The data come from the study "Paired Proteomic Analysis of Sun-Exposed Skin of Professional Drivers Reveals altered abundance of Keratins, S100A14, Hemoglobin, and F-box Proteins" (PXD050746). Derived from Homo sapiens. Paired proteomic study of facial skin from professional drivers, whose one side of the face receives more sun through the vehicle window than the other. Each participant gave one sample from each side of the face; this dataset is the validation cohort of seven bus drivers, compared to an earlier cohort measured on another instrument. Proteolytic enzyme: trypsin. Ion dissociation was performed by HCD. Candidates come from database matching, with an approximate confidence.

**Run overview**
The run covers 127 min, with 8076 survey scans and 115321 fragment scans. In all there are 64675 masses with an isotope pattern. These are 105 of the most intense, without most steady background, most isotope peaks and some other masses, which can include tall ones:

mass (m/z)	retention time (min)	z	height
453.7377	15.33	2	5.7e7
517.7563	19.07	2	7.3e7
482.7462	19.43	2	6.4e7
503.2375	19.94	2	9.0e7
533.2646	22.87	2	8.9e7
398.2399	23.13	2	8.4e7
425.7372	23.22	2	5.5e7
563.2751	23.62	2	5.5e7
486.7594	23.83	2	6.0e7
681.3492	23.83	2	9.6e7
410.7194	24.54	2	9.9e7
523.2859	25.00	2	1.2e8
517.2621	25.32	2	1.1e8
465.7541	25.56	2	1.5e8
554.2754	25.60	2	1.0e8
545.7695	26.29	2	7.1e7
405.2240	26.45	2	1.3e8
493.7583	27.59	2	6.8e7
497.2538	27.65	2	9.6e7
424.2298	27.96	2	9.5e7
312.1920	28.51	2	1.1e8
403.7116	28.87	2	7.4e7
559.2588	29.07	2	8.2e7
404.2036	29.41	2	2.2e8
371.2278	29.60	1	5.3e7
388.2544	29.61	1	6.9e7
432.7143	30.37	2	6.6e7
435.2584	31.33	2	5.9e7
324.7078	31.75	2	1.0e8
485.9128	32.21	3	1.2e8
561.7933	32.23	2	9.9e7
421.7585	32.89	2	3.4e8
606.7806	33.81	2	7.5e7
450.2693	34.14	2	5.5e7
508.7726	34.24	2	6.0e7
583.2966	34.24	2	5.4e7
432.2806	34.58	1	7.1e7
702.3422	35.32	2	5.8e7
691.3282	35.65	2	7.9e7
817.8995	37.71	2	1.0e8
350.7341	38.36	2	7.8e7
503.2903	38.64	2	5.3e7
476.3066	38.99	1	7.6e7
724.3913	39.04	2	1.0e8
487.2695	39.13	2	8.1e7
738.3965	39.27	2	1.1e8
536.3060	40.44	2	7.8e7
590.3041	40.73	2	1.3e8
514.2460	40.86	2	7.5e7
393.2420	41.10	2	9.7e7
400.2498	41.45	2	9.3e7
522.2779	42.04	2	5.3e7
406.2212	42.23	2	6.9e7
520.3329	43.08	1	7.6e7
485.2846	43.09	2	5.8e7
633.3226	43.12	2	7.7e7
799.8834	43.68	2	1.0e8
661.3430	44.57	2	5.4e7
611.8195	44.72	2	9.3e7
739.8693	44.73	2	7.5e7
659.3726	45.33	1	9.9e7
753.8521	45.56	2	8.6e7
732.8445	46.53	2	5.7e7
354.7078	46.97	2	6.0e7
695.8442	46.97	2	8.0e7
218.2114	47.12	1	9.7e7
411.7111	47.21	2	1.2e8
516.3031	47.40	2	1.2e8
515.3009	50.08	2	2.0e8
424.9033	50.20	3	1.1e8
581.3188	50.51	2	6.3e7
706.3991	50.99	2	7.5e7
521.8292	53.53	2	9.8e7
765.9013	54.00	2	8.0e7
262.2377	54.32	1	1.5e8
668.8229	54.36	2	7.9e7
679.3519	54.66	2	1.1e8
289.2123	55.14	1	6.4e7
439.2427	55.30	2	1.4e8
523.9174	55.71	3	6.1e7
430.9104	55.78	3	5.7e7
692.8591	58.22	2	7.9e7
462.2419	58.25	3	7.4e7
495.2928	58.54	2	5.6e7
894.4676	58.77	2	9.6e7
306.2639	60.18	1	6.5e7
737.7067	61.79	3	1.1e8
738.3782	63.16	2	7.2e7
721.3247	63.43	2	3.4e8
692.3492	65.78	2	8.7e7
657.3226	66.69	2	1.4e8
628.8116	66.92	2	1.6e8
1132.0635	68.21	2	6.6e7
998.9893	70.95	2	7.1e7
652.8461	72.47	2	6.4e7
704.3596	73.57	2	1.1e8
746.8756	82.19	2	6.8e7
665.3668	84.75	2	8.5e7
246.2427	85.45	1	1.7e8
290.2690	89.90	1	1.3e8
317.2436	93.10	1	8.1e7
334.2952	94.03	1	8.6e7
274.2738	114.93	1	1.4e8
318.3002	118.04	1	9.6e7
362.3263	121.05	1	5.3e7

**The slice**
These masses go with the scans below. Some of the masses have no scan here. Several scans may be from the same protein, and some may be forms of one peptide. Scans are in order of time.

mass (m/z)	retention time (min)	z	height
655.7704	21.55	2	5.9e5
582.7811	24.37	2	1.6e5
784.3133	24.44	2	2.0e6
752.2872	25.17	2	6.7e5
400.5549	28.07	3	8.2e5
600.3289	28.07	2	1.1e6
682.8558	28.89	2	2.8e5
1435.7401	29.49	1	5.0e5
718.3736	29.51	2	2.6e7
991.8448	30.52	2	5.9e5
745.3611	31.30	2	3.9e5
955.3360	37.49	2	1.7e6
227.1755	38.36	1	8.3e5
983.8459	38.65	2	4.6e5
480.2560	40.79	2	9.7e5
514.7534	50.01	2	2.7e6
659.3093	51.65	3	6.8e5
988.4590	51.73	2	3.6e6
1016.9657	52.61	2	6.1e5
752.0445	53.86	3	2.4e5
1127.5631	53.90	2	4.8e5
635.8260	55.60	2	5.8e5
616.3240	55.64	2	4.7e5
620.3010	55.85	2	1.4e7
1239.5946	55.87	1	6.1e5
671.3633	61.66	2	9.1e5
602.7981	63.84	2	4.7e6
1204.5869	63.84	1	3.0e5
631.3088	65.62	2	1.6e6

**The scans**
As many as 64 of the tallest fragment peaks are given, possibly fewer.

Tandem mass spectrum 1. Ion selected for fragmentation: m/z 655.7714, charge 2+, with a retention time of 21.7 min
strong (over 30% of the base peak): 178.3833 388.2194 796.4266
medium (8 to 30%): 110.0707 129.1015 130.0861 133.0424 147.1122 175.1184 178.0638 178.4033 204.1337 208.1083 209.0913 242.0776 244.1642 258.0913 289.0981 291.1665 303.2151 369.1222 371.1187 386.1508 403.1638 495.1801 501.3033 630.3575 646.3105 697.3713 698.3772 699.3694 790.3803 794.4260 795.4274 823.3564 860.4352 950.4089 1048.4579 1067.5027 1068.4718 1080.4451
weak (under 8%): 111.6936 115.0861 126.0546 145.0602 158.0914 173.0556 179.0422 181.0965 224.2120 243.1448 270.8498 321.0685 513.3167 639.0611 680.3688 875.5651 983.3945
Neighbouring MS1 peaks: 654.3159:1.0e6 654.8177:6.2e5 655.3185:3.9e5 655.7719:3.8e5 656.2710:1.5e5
Ranking:
  DGSTC(cam)C(cam)ELPSGK (99%)
Source protein: Progranulin (GRN, P28799)
Peak labels:
- y1, 147.1122
- y2, 204.1337
- y3, 291.1665
- y4, 388.2194
- y5, 501.3033
- y7, 790.3803
- y8, 950.4089
- b2, 173.0556
- y1-H2O, 129.1015
- y1-NH3, 130.0861
- b3-H2O, 242.0776
- a2, 145.0602
- internal C(cam)EL, 403.1638
- immonium C(cam), 133.0424

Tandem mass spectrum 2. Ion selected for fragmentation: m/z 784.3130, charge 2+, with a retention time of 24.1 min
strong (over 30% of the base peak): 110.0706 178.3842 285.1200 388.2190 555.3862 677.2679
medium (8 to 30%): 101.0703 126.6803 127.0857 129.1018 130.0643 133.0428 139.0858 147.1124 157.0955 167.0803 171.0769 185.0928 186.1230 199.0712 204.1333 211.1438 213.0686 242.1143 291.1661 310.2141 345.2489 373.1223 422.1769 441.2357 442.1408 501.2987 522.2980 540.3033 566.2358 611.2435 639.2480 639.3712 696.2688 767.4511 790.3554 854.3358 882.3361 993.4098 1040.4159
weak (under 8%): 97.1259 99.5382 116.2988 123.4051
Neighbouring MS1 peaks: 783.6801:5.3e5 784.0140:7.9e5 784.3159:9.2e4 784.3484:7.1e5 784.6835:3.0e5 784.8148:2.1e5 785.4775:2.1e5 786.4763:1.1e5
Relative to scan 1, the neutral mass is about 257.08 Da heavier. Recurring here: that scan's y1, y2, y3, y4 and y5.
Ranking:
  C(cam)PDGSTC(cam)C(cam)ELPSGK (90%)
Source protein: Progranulin (GRN, P28799)
Peak labels:
- y1, 147.1124
- y2, 204.1333
- y3, 291.1661
- y4, 388.2190
- y5, 501.2987
- b3, 373.1223
- y1-H2O, 129.1018
- y2-H2O, 186.1230
- a1, 133.0428
- internal PSG, 242.1143

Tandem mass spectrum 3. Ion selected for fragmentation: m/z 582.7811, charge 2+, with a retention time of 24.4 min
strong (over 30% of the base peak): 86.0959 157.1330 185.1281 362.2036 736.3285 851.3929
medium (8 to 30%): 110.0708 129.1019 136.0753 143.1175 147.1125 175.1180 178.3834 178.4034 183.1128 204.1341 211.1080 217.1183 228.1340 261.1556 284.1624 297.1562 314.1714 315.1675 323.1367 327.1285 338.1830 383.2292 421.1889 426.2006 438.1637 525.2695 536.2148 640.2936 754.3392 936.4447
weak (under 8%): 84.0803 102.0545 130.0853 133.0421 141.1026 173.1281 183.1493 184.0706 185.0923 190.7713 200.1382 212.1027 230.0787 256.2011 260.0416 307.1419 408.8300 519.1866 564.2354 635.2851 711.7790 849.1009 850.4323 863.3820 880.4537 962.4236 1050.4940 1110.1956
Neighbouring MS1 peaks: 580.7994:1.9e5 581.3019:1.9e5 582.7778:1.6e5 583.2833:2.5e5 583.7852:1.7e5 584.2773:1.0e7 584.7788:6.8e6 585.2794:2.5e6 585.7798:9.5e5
Ranking: no peptide assigned

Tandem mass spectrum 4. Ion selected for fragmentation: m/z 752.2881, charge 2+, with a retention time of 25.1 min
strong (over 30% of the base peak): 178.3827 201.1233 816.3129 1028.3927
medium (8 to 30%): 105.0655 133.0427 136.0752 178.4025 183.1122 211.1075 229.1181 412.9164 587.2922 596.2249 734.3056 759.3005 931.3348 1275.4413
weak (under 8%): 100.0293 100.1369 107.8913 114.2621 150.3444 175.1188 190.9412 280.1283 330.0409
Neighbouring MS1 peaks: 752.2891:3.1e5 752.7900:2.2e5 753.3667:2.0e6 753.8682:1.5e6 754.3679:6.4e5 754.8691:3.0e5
Ranking:
  EVSC(cam)PDGYTC(cam)C(cam)R (99%)
Source protein: Progranulin (GRN, P28799)
Peak labels:
- y1, 175.1188
- y4, 596.2249
- y5, 759.3005
- y6, 816.3129
- y7, 931.3348
- y8, 1028.3927
- y10, 1275.4413
- b2, 229.1181
- b2-H2O, 211.1075
- a2, 201.1233
- immonium C(cam), 133.0427
- immonium Y, 136.0752

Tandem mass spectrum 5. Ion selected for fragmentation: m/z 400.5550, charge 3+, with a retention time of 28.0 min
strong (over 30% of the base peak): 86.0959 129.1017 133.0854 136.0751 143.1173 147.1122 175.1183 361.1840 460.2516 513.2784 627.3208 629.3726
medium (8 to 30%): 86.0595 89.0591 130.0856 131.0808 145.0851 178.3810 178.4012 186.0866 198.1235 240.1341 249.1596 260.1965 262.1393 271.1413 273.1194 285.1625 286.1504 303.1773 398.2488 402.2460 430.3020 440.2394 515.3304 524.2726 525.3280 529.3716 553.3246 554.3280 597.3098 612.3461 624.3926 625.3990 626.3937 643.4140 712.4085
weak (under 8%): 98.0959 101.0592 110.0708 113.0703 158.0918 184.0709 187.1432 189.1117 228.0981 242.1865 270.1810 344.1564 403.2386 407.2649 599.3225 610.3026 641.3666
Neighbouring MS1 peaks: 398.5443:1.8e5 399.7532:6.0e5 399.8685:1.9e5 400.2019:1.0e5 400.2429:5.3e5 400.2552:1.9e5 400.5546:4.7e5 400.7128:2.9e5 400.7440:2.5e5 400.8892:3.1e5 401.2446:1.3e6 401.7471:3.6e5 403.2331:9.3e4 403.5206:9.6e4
Ranking:
  RQLDNIVGER (99%)
Source protein: Keratin, type II cytoskeletal 6B (KRT6B, P04259) (or a close relative)
Peak labels:
- y1, 175.1183
- y3, 361.1840
- y4, 460.2516
- b2, 285.1625
- b3, 398.2488
- b4, 513.2784
- b5, 627.3208
- y1-NH3, 158.0918
- y2-H2O, 286.1504
- y3-NH3, 344.1564
- b5-NH3, 610.3026
- b8-NH3++, 440.2394
- a5, 599.3225
- internal IVG, 270.1810
- immonium L/I, 86.0959

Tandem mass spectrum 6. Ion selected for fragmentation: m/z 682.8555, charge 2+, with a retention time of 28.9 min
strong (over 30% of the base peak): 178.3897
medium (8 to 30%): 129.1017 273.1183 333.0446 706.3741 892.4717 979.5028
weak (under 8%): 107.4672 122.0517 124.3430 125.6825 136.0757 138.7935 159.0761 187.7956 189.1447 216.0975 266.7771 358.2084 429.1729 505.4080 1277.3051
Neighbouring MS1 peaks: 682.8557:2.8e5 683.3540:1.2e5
Ranking:
  TGGGLSSVGGGSSTIK (90%)
Source protein: Keratin, type II cytoskeletal 6B (KRT6B, P04259) (or a close relative)
Peak labels:
- y8, 706.3741
- y10, 892.4717
- y11, 979.5028
- b2, 159.0761
- b3, 216.0975
- b4, 273.1183
- y1-H2O, 129.1017

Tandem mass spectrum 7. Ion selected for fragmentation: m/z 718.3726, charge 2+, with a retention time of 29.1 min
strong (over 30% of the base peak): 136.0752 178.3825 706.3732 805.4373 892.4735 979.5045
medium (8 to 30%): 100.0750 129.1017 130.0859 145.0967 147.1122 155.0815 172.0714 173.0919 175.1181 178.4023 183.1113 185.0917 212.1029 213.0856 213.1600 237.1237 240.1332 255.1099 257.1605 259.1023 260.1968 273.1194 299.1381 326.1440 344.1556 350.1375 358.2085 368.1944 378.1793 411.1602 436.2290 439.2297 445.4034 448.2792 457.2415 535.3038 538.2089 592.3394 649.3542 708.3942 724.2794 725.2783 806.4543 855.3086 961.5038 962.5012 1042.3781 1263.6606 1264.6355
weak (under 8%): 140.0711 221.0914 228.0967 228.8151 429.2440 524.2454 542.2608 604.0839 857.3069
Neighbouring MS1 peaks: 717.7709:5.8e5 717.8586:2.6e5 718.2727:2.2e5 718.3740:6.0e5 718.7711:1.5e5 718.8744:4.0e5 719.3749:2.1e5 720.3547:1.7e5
Relative to scan 6, the neutral mass is about 71.03 Da heavier. Shared peaks include that scan's y8, y10 and y11. Shifted by that mass: scan 6's b4 to 344.1556 (b5 here).
Ranking:
  ATGGGLSSVGGGSSTIK (99%)
Source protein: Keratin, type II cytoskeletal 6B (KRT6B, P04259) (or a close relative)
Peak labels:
- y1, 147.1122
- y2, 260.1968
- y4, 448.2792
- y5, 535.3038
- y6, 592.3394
- y7, 649.3542
- y8, 706.3732
- y9, 805.4373
- y10, 892.4735
- y11, 979.5045
- y15, 1263.6606
- b2, 173.0919
- b5, 344.1556
- b6, 457.2415
- y1-H2O, 129.1017
- y1-NH3, 130.0859
- y11-H2O, 961.5038
- b2-H2O, 155.0815
- b3-H2O, 212.1029
- b5-H2O, 326.1440
- b6-H2O, 439.2297
- a2, 145.0967
- a6, 429.2440
- internal GGG, 172.0714
- internal GGGS, 259.1023
- internal TGGG, 273.1194
- y11-H2O iso1, 962.5012

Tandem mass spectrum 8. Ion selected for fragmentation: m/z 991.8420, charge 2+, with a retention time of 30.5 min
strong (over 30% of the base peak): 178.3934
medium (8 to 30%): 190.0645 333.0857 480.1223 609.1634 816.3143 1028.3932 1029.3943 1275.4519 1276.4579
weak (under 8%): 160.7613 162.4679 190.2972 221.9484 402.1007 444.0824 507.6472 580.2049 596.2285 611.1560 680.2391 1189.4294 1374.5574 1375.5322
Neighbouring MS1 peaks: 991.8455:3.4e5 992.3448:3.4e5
Against scan 4, this peptide measures about 479.11 Da heavier. Shared peaks include scan 4's y4, y6, y8 and y10.
Ranking:
  (cam)-C(cam)DM(ox)EVSC(cam)PDGYTC(cam)C(cam)R (75%)
Source protein: Progranulin (GRN, P28799), if the peptide is right
Peak labels:
- y4, 596.2285
- y6, 816.3143
- y8, 1028.3932
- y10, 1275.4519
- b2, 333.0857
- b3, 480.1223
- b4, 609.1634
- a1, 190.0645
- y8 iso1, 1029.3943

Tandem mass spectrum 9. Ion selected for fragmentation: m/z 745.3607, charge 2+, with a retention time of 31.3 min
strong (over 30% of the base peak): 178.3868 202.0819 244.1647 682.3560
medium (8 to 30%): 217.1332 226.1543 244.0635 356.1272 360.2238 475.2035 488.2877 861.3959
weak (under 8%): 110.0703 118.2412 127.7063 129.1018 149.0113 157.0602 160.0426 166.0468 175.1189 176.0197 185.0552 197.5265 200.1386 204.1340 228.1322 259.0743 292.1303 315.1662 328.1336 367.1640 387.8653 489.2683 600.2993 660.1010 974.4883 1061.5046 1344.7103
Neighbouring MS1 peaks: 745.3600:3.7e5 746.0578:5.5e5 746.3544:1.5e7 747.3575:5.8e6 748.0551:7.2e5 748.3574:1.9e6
Ranking: unidentified

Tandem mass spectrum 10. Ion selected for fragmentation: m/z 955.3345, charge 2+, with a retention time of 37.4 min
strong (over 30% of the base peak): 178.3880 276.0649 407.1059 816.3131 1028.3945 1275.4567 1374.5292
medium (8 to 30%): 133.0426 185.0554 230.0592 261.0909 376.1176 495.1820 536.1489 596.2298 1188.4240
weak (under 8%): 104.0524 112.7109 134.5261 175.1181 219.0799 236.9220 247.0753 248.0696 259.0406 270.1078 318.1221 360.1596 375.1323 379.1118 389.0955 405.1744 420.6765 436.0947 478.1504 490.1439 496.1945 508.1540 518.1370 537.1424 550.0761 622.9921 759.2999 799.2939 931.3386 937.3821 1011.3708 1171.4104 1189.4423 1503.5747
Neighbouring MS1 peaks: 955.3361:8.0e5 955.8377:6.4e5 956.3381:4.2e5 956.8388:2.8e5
Compared with scan 4, this peptide measures about 406.09 Da heavier. The peaks in common include scan 4's y1, y4, y5, y6, y7, y8 and y10.
Ranking:
  C(cam)DMEVSC(cam)PDGYTC(cam)C(cam)R (99%)
Source protein: Progranulin (GRN, P28799)
Peak labels:
- y1, 175.1181
- y3, 495.1820
- y4, 596.2298
- y5, 759.2999
- y6, 816.3131
- y7, 931.3386
- y8, 1028.3945
- y9, 1188.4240
- y10, 1275.4567
- y11, 1374.5292
- y12, 1503.5747
- b2, 276.0649
- b3, 407.1059
- b4, 536.1489
- y2-NH3, 318.1221
- y3-NH3, 478.1504
- y6-NH3, 799.2939
- y8-NH3, 1011.3708
- y9-NH3, 1171.4104
- b3-H2O, 389.0955
- b4-H2O, 518.1370
- a1, 133.0426
- a2, 248.0696
- a3, 379.1118
- a4, 508.1540
- internal DM-CO, 219.0799
- internal DM, 247.0753
- internal ME, 261.0909
- internal PDG, 270.1078
- internal MEV, 360.1596
- internal DME, 376.1176
- immonium M, 104.0524

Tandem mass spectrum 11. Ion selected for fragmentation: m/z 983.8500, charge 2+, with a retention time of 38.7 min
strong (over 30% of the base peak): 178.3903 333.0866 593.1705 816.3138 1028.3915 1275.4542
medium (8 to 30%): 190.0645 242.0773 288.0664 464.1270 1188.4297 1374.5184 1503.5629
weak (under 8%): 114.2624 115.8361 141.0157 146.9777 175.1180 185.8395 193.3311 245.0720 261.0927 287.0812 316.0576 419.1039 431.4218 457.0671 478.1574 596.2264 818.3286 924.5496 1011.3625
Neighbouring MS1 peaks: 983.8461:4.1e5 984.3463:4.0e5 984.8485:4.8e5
Against scan 10, this peptide measures about 57.03 Da heavier. Shared peaks include that scan's y1, y4, y6, y8, y9, y10, y11 and y12. Shifted by that mass: that scan's b2 to 333.0866, b3 to 464.1270, b4 to 593.1705.
Ranking:
  (cam)-C(cam)DMEVSC(cam)PDGYTC(cam)C(cam)R (70%)
  C(cam)D(cam)MEVSC(cam)PDGYTC(cam)C(cam)R (5%)
Source protein: Progranulin (GRN, P28799), if the peptide is right
Peak labels (top candidate):
- y1, 175.1180
- y4, 596.2264
- y6, 816.3138
- y8, 1028.3915
- y9, 1188.4297
- y10, 1275.4542
- y11, 1374.5184
- y12, 1503.5629
- b2, 333.0866
- b3, 464.1270
- b4, 593.1705
- y3-NH3, 478.1574
- y8-NH3, 1011.3625
- a1, 190.0645

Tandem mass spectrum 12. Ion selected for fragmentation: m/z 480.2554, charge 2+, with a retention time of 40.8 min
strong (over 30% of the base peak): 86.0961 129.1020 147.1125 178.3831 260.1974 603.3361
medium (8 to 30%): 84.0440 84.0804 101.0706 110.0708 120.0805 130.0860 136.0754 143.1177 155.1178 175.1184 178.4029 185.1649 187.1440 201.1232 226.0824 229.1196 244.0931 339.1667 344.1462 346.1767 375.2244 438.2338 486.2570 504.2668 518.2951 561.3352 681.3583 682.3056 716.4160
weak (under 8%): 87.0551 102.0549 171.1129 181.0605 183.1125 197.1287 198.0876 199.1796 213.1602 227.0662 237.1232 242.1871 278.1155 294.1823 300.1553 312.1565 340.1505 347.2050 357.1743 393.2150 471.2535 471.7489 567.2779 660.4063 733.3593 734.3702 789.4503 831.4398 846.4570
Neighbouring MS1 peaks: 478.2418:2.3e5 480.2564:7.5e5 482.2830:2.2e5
Ranking:
  QDLVEDLK (99%)
Source protein: Keratin, type II cytoskeletal 6B (KRT6B, P04259) (or a close relative)
Peak labels:
- y1, 147.1125
- y2, 260.1974
- y3, 375.2244
- y4, 504.2668
- y5, 603.3361
- y6, 716.4160
- y7, 831.4398
- b2, 244.0931
- b3, 357.1743
- y1-H2O, 129.1020
- y1-NH3, 130.0860
- y2-H2O, 242.1871
- y4-H2O, 486.2570
- b2-H2O, 226.0824
- b2-NH3, 227.0662
- b3-H2O, 339.1667
- b3-NH3, 340.1505
- b4-H2O, 438.2338
- b5-H2O, 567.2779
- b6-H2O, 682.3056
- a1, 101.0706
- prec-H2O++, 471.2535
- internal LV-CO, 185.1649
- internal DL-CO, 201.1232
- internal LV, 213.1602
- internal DL, 229.1196
- internal VED, 344.1462
- immonium E-H2O, 84.0440
- immonium K-NH3, 84.0804
- immonium L/I, 86.0961
- immonium E, 102.0549

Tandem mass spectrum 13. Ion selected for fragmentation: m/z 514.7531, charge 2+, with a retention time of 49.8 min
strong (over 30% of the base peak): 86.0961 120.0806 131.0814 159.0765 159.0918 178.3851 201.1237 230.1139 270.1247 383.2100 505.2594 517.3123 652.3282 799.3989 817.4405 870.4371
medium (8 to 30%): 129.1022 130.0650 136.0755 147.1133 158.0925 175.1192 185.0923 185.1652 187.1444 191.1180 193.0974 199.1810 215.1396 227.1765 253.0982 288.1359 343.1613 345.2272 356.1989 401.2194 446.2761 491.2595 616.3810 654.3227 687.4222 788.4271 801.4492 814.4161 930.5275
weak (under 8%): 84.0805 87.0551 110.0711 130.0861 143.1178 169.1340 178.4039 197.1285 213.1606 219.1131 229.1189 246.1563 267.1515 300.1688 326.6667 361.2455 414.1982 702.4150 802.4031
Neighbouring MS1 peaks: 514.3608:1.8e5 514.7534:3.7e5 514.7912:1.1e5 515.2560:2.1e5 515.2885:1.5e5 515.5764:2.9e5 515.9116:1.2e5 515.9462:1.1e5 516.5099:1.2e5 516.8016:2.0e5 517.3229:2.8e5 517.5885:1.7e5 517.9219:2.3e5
Ranking:
  SAAFFC(cam)VAR (99%)
Source protein: Gamma-glutamylcyclotransferase (GGCT, O75223)
Peak labels:
- y1, 175.1192
- y2, 246.1563
- y3, 345.2272
- y4, 505.2594
- y5, 652.3282
- y5++, 326.6667
- y6, 799.3989
- y7, 870.4371
- b2, 159.0765
- b3, 230.1139
- y1-NH3, 158.0925
- a2, 131.0814
- immonium F, 120.0806

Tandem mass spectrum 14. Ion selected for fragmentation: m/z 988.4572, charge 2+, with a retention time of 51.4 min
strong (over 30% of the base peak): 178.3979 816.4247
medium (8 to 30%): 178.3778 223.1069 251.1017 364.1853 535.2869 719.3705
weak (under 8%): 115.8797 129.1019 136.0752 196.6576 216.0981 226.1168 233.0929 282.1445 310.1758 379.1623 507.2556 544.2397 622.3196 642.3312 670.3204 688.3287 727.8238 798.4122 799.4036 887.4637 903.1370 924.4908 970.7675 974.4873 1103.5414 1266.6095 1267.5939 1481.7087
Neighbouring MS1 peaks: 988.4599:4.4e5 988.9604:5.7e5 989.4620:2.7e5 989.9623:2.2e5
Ranking:
  SYLMTNYESAPPSPQYK (99%)
Source protein: Gamma-glutamylcyclotransferase (GGCT, O75223)
Peak labels:
- y2, 310.1758
- y4, 535.2869
- y5, 622.3196
- y6, 719.3705
- y7, 816.4247
- y8, 887.4637
- y9, 974.4873
- y10, 1103.5414
- y11, 1266.6095
- y13, 1481.7087
- b2, 251.1017
- b3, 364.1853
- y1-H2O, 129.1019
- y7-H2O, 798.4122
- y7-NH3, 799.4036
- b2-H2O, 233.0929
- a2, 223.1069
- internal TN, 216.0981
- internal PQ, 226.1168
- internal PPS, 282.1445
- internal TNY, 379.1623
- internal PPSPQ, 507.2556
- internal PPSPQY, 670.3204
- immonium Y, 136.0752

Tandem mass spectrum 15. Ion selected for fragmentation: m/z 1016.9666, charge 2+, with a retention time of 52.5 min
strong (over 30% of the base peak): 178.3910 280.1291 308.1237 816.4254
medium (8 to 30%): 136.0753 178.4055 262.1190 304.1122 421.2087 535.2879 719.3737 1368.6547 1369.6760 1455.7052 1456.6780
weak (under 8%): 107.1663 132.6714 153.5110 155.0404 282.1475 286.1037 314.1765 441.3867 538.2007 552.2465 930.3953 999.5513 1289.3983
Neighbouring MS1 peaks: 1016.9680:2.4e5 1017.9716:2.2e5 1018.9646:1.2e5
Ranking:
  (cam)-SYLMTNYESAPPSPQYK (35%)
Source protein: Gamma-glutamylcyclotransferase (GGCT, O75223), if the peptide is right
Peak labels:
- y4, 535.2879
- y6, 719.3737
- y7, 816.4254
- b2, 308.1237
- b3, 421.2087
- b4, 552.2465
- b7, 930.3953
- a2, 280.1291
- internal PPS, 282.1475
- immonium Y, 136.0753

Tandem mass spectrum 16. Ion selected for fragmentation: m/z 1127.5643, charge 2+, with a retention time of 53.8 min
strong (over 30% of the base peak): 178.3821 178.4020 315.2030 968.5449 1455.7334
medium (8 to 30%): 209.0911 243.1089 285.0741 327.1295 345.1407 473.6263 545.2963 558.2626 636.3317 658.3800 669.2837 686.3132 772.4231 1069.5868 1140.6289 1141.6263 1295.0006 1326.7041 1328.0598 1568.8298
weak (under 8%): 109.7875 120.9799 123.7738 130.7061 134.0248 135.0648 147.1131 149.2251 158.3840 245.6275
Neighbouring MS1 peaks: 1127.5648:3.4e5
Ranking:
  ADGTVNQIEGEATPVNLTEPAK (99%)
Source protein: Apolipoprotein D (APOD, P05090)
Peak labels:
- y1, 147.1131
- y3, 315.2030
- y5, 545.2963
- y6, 658.3800
- y7, 772.4231
- y9, 968.5449
- y10, 1069.5868
- y11, 1140.6289
- y13, 1326.7041
- y14, 1455.7334
- y15, 1568.8298
- b4, 345.1407
- b6, 558.2626
- b7, 686.3132
- b4-H2O, 327.1295
- b7-NH3, 669.2837
- internal NQ, 243.1089
- y11 iso1, 1141.6263

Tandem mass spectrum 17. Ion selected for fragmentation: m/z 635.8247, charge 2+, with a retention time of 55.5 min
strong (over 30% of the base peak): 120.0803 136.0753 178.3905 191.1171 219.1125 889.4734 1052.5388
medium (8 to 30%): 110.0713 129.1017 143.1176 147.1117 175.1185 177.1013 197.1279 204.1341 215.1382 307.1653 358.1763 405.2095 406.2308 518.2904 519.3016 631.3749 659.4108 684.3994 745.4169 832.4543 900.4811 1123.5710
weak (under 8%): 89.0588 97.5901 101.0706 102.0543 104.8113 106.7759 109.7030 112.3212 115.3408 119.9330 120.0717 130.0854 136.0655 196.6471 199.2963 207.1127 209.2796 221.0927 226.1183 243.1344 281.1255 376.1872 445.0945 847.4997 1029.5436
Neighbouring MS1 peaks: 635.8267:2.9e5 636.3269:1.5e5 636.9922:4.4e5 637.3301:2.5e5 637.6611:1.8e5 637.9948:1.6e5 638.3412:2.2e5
Ranking:
  FAYGSNLLTER (99%)
Source protein: Gamma-glutamylcyclotransferase (GGCT, O75223)
Peak labels:
- y1, 175.1185
- y3, 405.2095
- y4, 518.2904
- y5, 631.3749
- y6, 745.4169
- y7, 832.4543
- y8, 889.4734
- y9, 1052.5388
- y10, 1123.5710
- b2, 219.1125
- a2, 191.1171
- internal LT-H2O, 197.1279
- internal LT, 215.1382
- internal YG, 221.0927
- immonium E, 102.0543
- immonium F, 120.0803
- immonium Y, 136.0753

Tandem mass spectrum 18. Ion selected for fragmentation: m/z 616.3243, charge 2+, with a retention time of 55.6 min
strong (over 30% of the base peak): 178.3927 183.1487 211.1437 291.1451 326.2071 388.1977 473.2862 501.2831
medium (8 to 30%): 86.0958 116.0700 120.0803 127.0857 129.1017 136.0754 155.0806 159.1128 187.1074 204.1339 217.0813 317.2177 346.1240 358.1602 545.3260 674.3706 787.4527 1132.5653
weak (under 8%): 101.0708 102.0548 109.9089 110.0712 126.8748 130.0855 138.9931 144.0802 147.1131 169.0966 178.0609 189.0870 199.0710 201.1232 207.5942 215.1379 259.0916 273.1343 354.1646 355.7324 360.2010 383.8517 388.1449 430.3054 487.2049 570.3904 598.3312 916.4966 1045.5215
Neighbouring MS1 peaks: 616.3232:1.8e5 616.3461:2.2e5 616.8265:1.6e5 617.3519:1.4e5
Ranking: not identified

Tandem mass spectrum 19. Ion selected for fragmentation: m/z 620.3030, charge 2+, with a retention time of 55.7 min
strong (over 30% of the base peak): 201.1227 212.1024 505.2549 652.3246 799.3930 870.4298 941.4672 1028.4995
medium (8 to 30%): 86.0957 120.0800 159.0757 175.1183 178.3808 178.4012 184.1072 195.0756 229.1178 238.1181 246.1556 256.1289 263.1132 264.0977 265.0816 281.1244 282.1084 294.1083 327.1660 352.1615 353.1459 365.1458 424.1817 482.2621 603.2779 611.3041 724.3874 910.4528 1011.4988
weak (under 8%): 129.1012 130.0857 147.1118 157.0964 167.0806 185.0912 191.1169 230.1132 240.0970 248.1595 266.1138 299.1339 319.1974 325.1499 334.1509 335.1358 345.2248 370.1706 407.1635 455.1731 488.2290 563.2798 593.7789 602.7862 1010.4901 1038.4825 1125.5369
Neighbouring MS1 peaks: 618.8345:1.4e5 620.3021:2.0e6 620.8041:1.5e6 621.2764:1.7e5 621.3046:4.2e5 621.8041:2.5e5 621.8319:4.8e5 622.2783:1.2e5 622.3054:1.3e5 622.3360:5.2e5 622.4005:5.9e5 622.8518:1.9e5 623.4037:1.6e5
Against scan 13, this peptide measures about 211.10 Da heavier. Recurring here: that scan's y1, y2, y3, y4, y5, y6 and y7. Shifted by that mass: scan 13's b2 to 370.1706 (b4 here).
Ranking:
  NPSAAFFC(cam)VAR (99%)
Source protein: Gamma-glutamylcyclotransferase (GGCT, O75223)
Peak labels:
- y1, 175.1183
- y2, 246.1556
- y3, 345.2248
- y4, 505.2549
- y5, 652.3246
- y6, 799.3930
- y7, 870.4298
- y8, 941.4672
- y9, 1028.4995
- y10++, 563.2798
- b2, 212.1024
- b3, 299.1339
- b4, 370.1706
- y4-NH3, 488.2290
- y9-H2O, 1010.4901
- b2-NH3, 195.0756
- b3-H2O, 281.1244
- b3-NH3, 282.1084
- b4-H2O, 352.1615
- b4-NH3, 353.1459
- b5-NH3, 424.1817
- a2, 184.1072
- internal PS-CO, 157.0964
- internal SA, 159.0757
- internal PS-H2O, 167.0806
- internal PS, 185.0912
- internal SAA, 230.1132
- internal PSA-H2O, 238.1181
- internal PSA, 256.1289
- internal PSAA, 327.1660
- internal FFC(cam), 455.1731
- immonium F, 120.0800
Further peaks fit a co-eluting peptide: DLTGELEYATK, 2+, precursor 620.31. Ions: y1 147.1118, b2 229.1178, y2 248.1595, y3 319.1974, y4 482.2621, y5 611.3041, y6 724.3874, y8 910.4528, y9 1011.4988

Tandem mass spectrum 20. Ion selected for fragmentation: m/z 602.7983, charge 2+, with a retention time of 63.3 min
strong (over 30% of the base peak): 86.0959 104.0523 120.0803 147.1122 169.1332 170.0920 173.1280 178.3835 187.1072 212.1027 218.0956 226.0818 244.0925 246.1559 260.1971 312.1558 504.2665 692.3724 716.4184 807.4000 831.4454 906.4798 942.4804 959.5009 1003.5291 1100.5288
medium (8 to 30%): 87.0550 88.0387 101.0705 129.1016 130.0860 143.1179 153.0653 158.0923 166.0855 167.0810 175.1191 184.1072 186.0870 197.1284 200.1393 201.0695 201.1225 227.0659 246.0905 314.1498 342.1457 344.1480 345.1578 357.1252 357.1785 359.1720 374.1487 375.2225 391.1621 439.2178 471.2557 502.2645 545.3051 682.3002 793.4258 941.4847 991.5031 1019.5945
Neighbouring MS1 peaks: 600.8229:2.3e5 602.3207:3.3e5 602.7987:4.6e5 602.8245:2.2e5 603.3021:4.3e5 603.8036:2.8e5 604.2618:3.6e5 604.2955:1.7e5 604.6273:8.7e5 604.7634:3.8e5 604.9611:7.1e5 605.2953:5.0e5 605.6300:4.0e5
Relative to scan 12, this peptide measures about 245.09 Da heavier. Shared peaks include scan 12's y1, y2, y3, y4, y6 and y7.
Ranking:
  NMQDLVEDLK (99%)
Source protein: Keratin, type II cytoskeletal 6B (KRT6B, P04259) (or a close relative)
Peak labels:
- y1, 147.1122
- y2, 260.1971
- y3, 375.2225
- y4, 504.2665
- y6, 716.4184
- y7, 831.4454
- y8, 959.5009
- b2, 246.0905
- b3, 374.1487
- y1-H2O, 129.1016
- y1-NH3, 130.0860
- y8-H2O, 941.4847
- y8-NH3, 942.4804
- b3-NH3, 357.1252
- a1, 87.0550
- a2, 218.0956
- internal VED, 344.1480
- internal QDL, 357.1785
- immonium L/I, 86.0959
- immonium D, 88.0387
- immonium Q, 101.0705
- immonium M, 104.0523

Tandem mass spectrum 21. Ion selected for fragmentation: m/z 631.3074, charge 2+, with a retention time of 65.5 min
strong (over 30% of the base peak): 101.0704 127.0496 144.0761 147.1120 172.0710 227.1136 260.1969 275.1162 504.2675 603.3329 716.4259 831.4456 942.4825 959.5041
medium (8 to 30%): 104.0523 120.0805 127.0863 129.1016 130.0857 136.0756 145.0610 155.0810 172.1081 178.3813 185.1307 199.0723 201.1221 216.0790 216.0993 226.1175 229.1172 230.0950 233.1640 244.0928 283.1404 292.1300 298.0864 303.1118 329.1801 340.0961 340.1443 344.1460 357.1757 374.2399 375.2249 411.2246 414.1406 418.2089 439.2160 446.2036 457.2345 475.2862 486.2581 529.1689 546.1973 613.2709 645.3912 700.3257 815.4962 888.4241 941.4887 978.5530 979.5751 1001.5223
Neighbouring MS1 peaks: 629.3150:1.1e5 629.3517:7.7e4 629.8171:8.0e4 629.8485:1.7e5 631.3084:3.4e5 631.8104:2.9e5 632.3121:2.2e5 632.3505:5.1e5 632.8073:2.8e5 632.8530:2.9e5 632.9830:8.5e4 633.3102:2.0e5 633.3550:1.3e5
Against scan 20, the neutral mass is about 57.02 Da heavier. The peaks in common include scan 20's y1, y2, y3, y4, y6, y7 and y8. Moved by the same mass: that scan's b2 to 303.1118.
Ranking:
  (cam)-NMQDLVEDLK (80%)
Source protein: Keratin, type II cytoskeletal 6B (KRT6B, P04259) (or a close relative), if the peptide is right
Peak labels:
- y1, 147.1120
- y2, 260.1969
- y3, 375.2249
- y4, 504.2675
- y5, 603.3329
- y6, 716.4259
- y7, 831.4456
- y8, 959.5041
- b1, 172.0710
- b2, 303.1118
- b4, 546.1973
- y1-H2O, 129.1016
- y1-NH3, 130.0857
- y4-H2O, 486.2581
- y8-H2O, 941.4887
- y8-NH3, 942.4825
- b3-NH3, 414.1406
- b4-NH3, 529.1689
- a1, 144.0761
- a2, 275.1162
- internal DL-CO, 201.1221
- internal QD-CO, 216.0993
- internal DL, 229.1172
- internal QD, 244.0928
- internal VED, 344.1460
- internal QDL, 357.1757
- immonium Q, 101.0704
- immonium M, 104.0523

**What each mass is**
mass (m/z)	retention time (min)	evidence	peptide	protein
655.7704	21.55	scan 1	DGSTC(cam)C(cam)ELPSGK	GRN
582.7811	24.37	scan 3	unknown	-
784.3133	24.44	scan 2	C(cam)PDGSTC(cam)C(cam)ELPSGK	GRN
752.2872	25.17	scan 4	EVSC(cam)PDGYTC(cam)C(cam)R	GRN
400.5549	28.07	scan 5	RQLDNIVGER	KRT6B (or a close relative)
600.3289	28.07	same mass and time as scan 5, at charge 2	RQLDNIVGER	KRT6B (or a close relative)
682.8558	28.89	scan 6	TGGGLSSVGGGSSTIK	KRT6B (or a close relative)
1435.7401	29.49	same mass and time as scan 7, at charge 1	ATGGGLSSVGGGSSTIK	KRT6B (or a close relative)
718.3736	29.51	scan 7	ATGGGLSSVGGGSSTIK	KRT6B (or a close relative)
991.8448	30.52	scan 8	(cam)-C(cam)DM(ox)EVSC(cam)PDGYTC(cam)C(cam)R (uncertain)	GRN, if the peptide is right
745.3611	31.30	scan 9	unknown	-
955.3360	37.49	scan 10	C(cam)DMEVSC(cam)PDGYTC(cam)C(cam)R	GRN
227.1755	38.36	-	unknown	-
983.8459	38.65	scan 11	(cam)-C(cam)DMEVSC(cam)PDGYTC(cam)C(cam)R (uncertain)	GRN, if the peptide is right
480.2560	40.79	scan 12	QDLVEDLK	KRT6B (or a close relative)
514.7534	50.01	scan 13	SAAFFC(cam)VAR	GGCT
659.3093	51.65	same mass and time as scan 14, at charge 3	SYLMTNYESAPPSPQYK	GGCT
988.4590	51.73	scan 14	SYLMTNYESAPPSPQYK	GGCT
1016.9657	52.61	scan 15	(cam)-SYLMTNYESAPPSPQYK (only a guess)	GGCT, if the peptide is right
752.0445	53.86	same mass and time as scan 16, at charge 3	ADGTVNQIEGEATPVNLTEPAK	APOD
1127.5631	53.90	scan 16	ADGTVNQIEGEATPVNLTEPAK	APOD
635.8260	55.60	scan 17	FAYGSNLLTER	GGCT
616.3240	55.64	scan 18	unknown	-
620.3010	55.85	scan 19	NPSAAFFC(cam)VAR	GGCT
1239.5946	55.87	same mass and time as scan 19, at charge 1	NPSAAFFC(cam)VAR	GGCT
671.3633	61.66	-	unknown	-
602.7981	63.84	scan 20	NMQDLVEDLK	KRT6B (or a close relative)
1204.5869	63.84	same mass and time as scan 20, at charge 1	NMQDLVEDLK	KRT6B (or a close relative)
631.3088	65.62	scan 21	(cam)-NMQDLVEDLK (uncertain)	KRT6B (or a close relative), if the peptide is right

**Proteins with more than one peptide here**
- Scans 1, 2, 4 and 10: 4 peptides of Progranulin (GRN, P28799). These scans cover residues 215-228 and 284-298 of its 593 residues. Scans 8 and 11 may belong here too.
- Scans 5, 6, 7, 12 and 20: 5 peptides of Keratin, type II cytoskeletal 6B (KRT6B, P04259). These scans cover residues 223-232, 241-250 and 534-550 of its 564 residues. 2 of the peptides could also come from a close relative. Scan 21 may belong here too.
- Scans 13, 14, 17 and 19: 4 peptides of Gamma-glutamylcyclotransferase (GGCT, O75223). These scans cover residues 20-30, 35-45 and 124-140 of its 188 residues. Scan 15 may belong here too.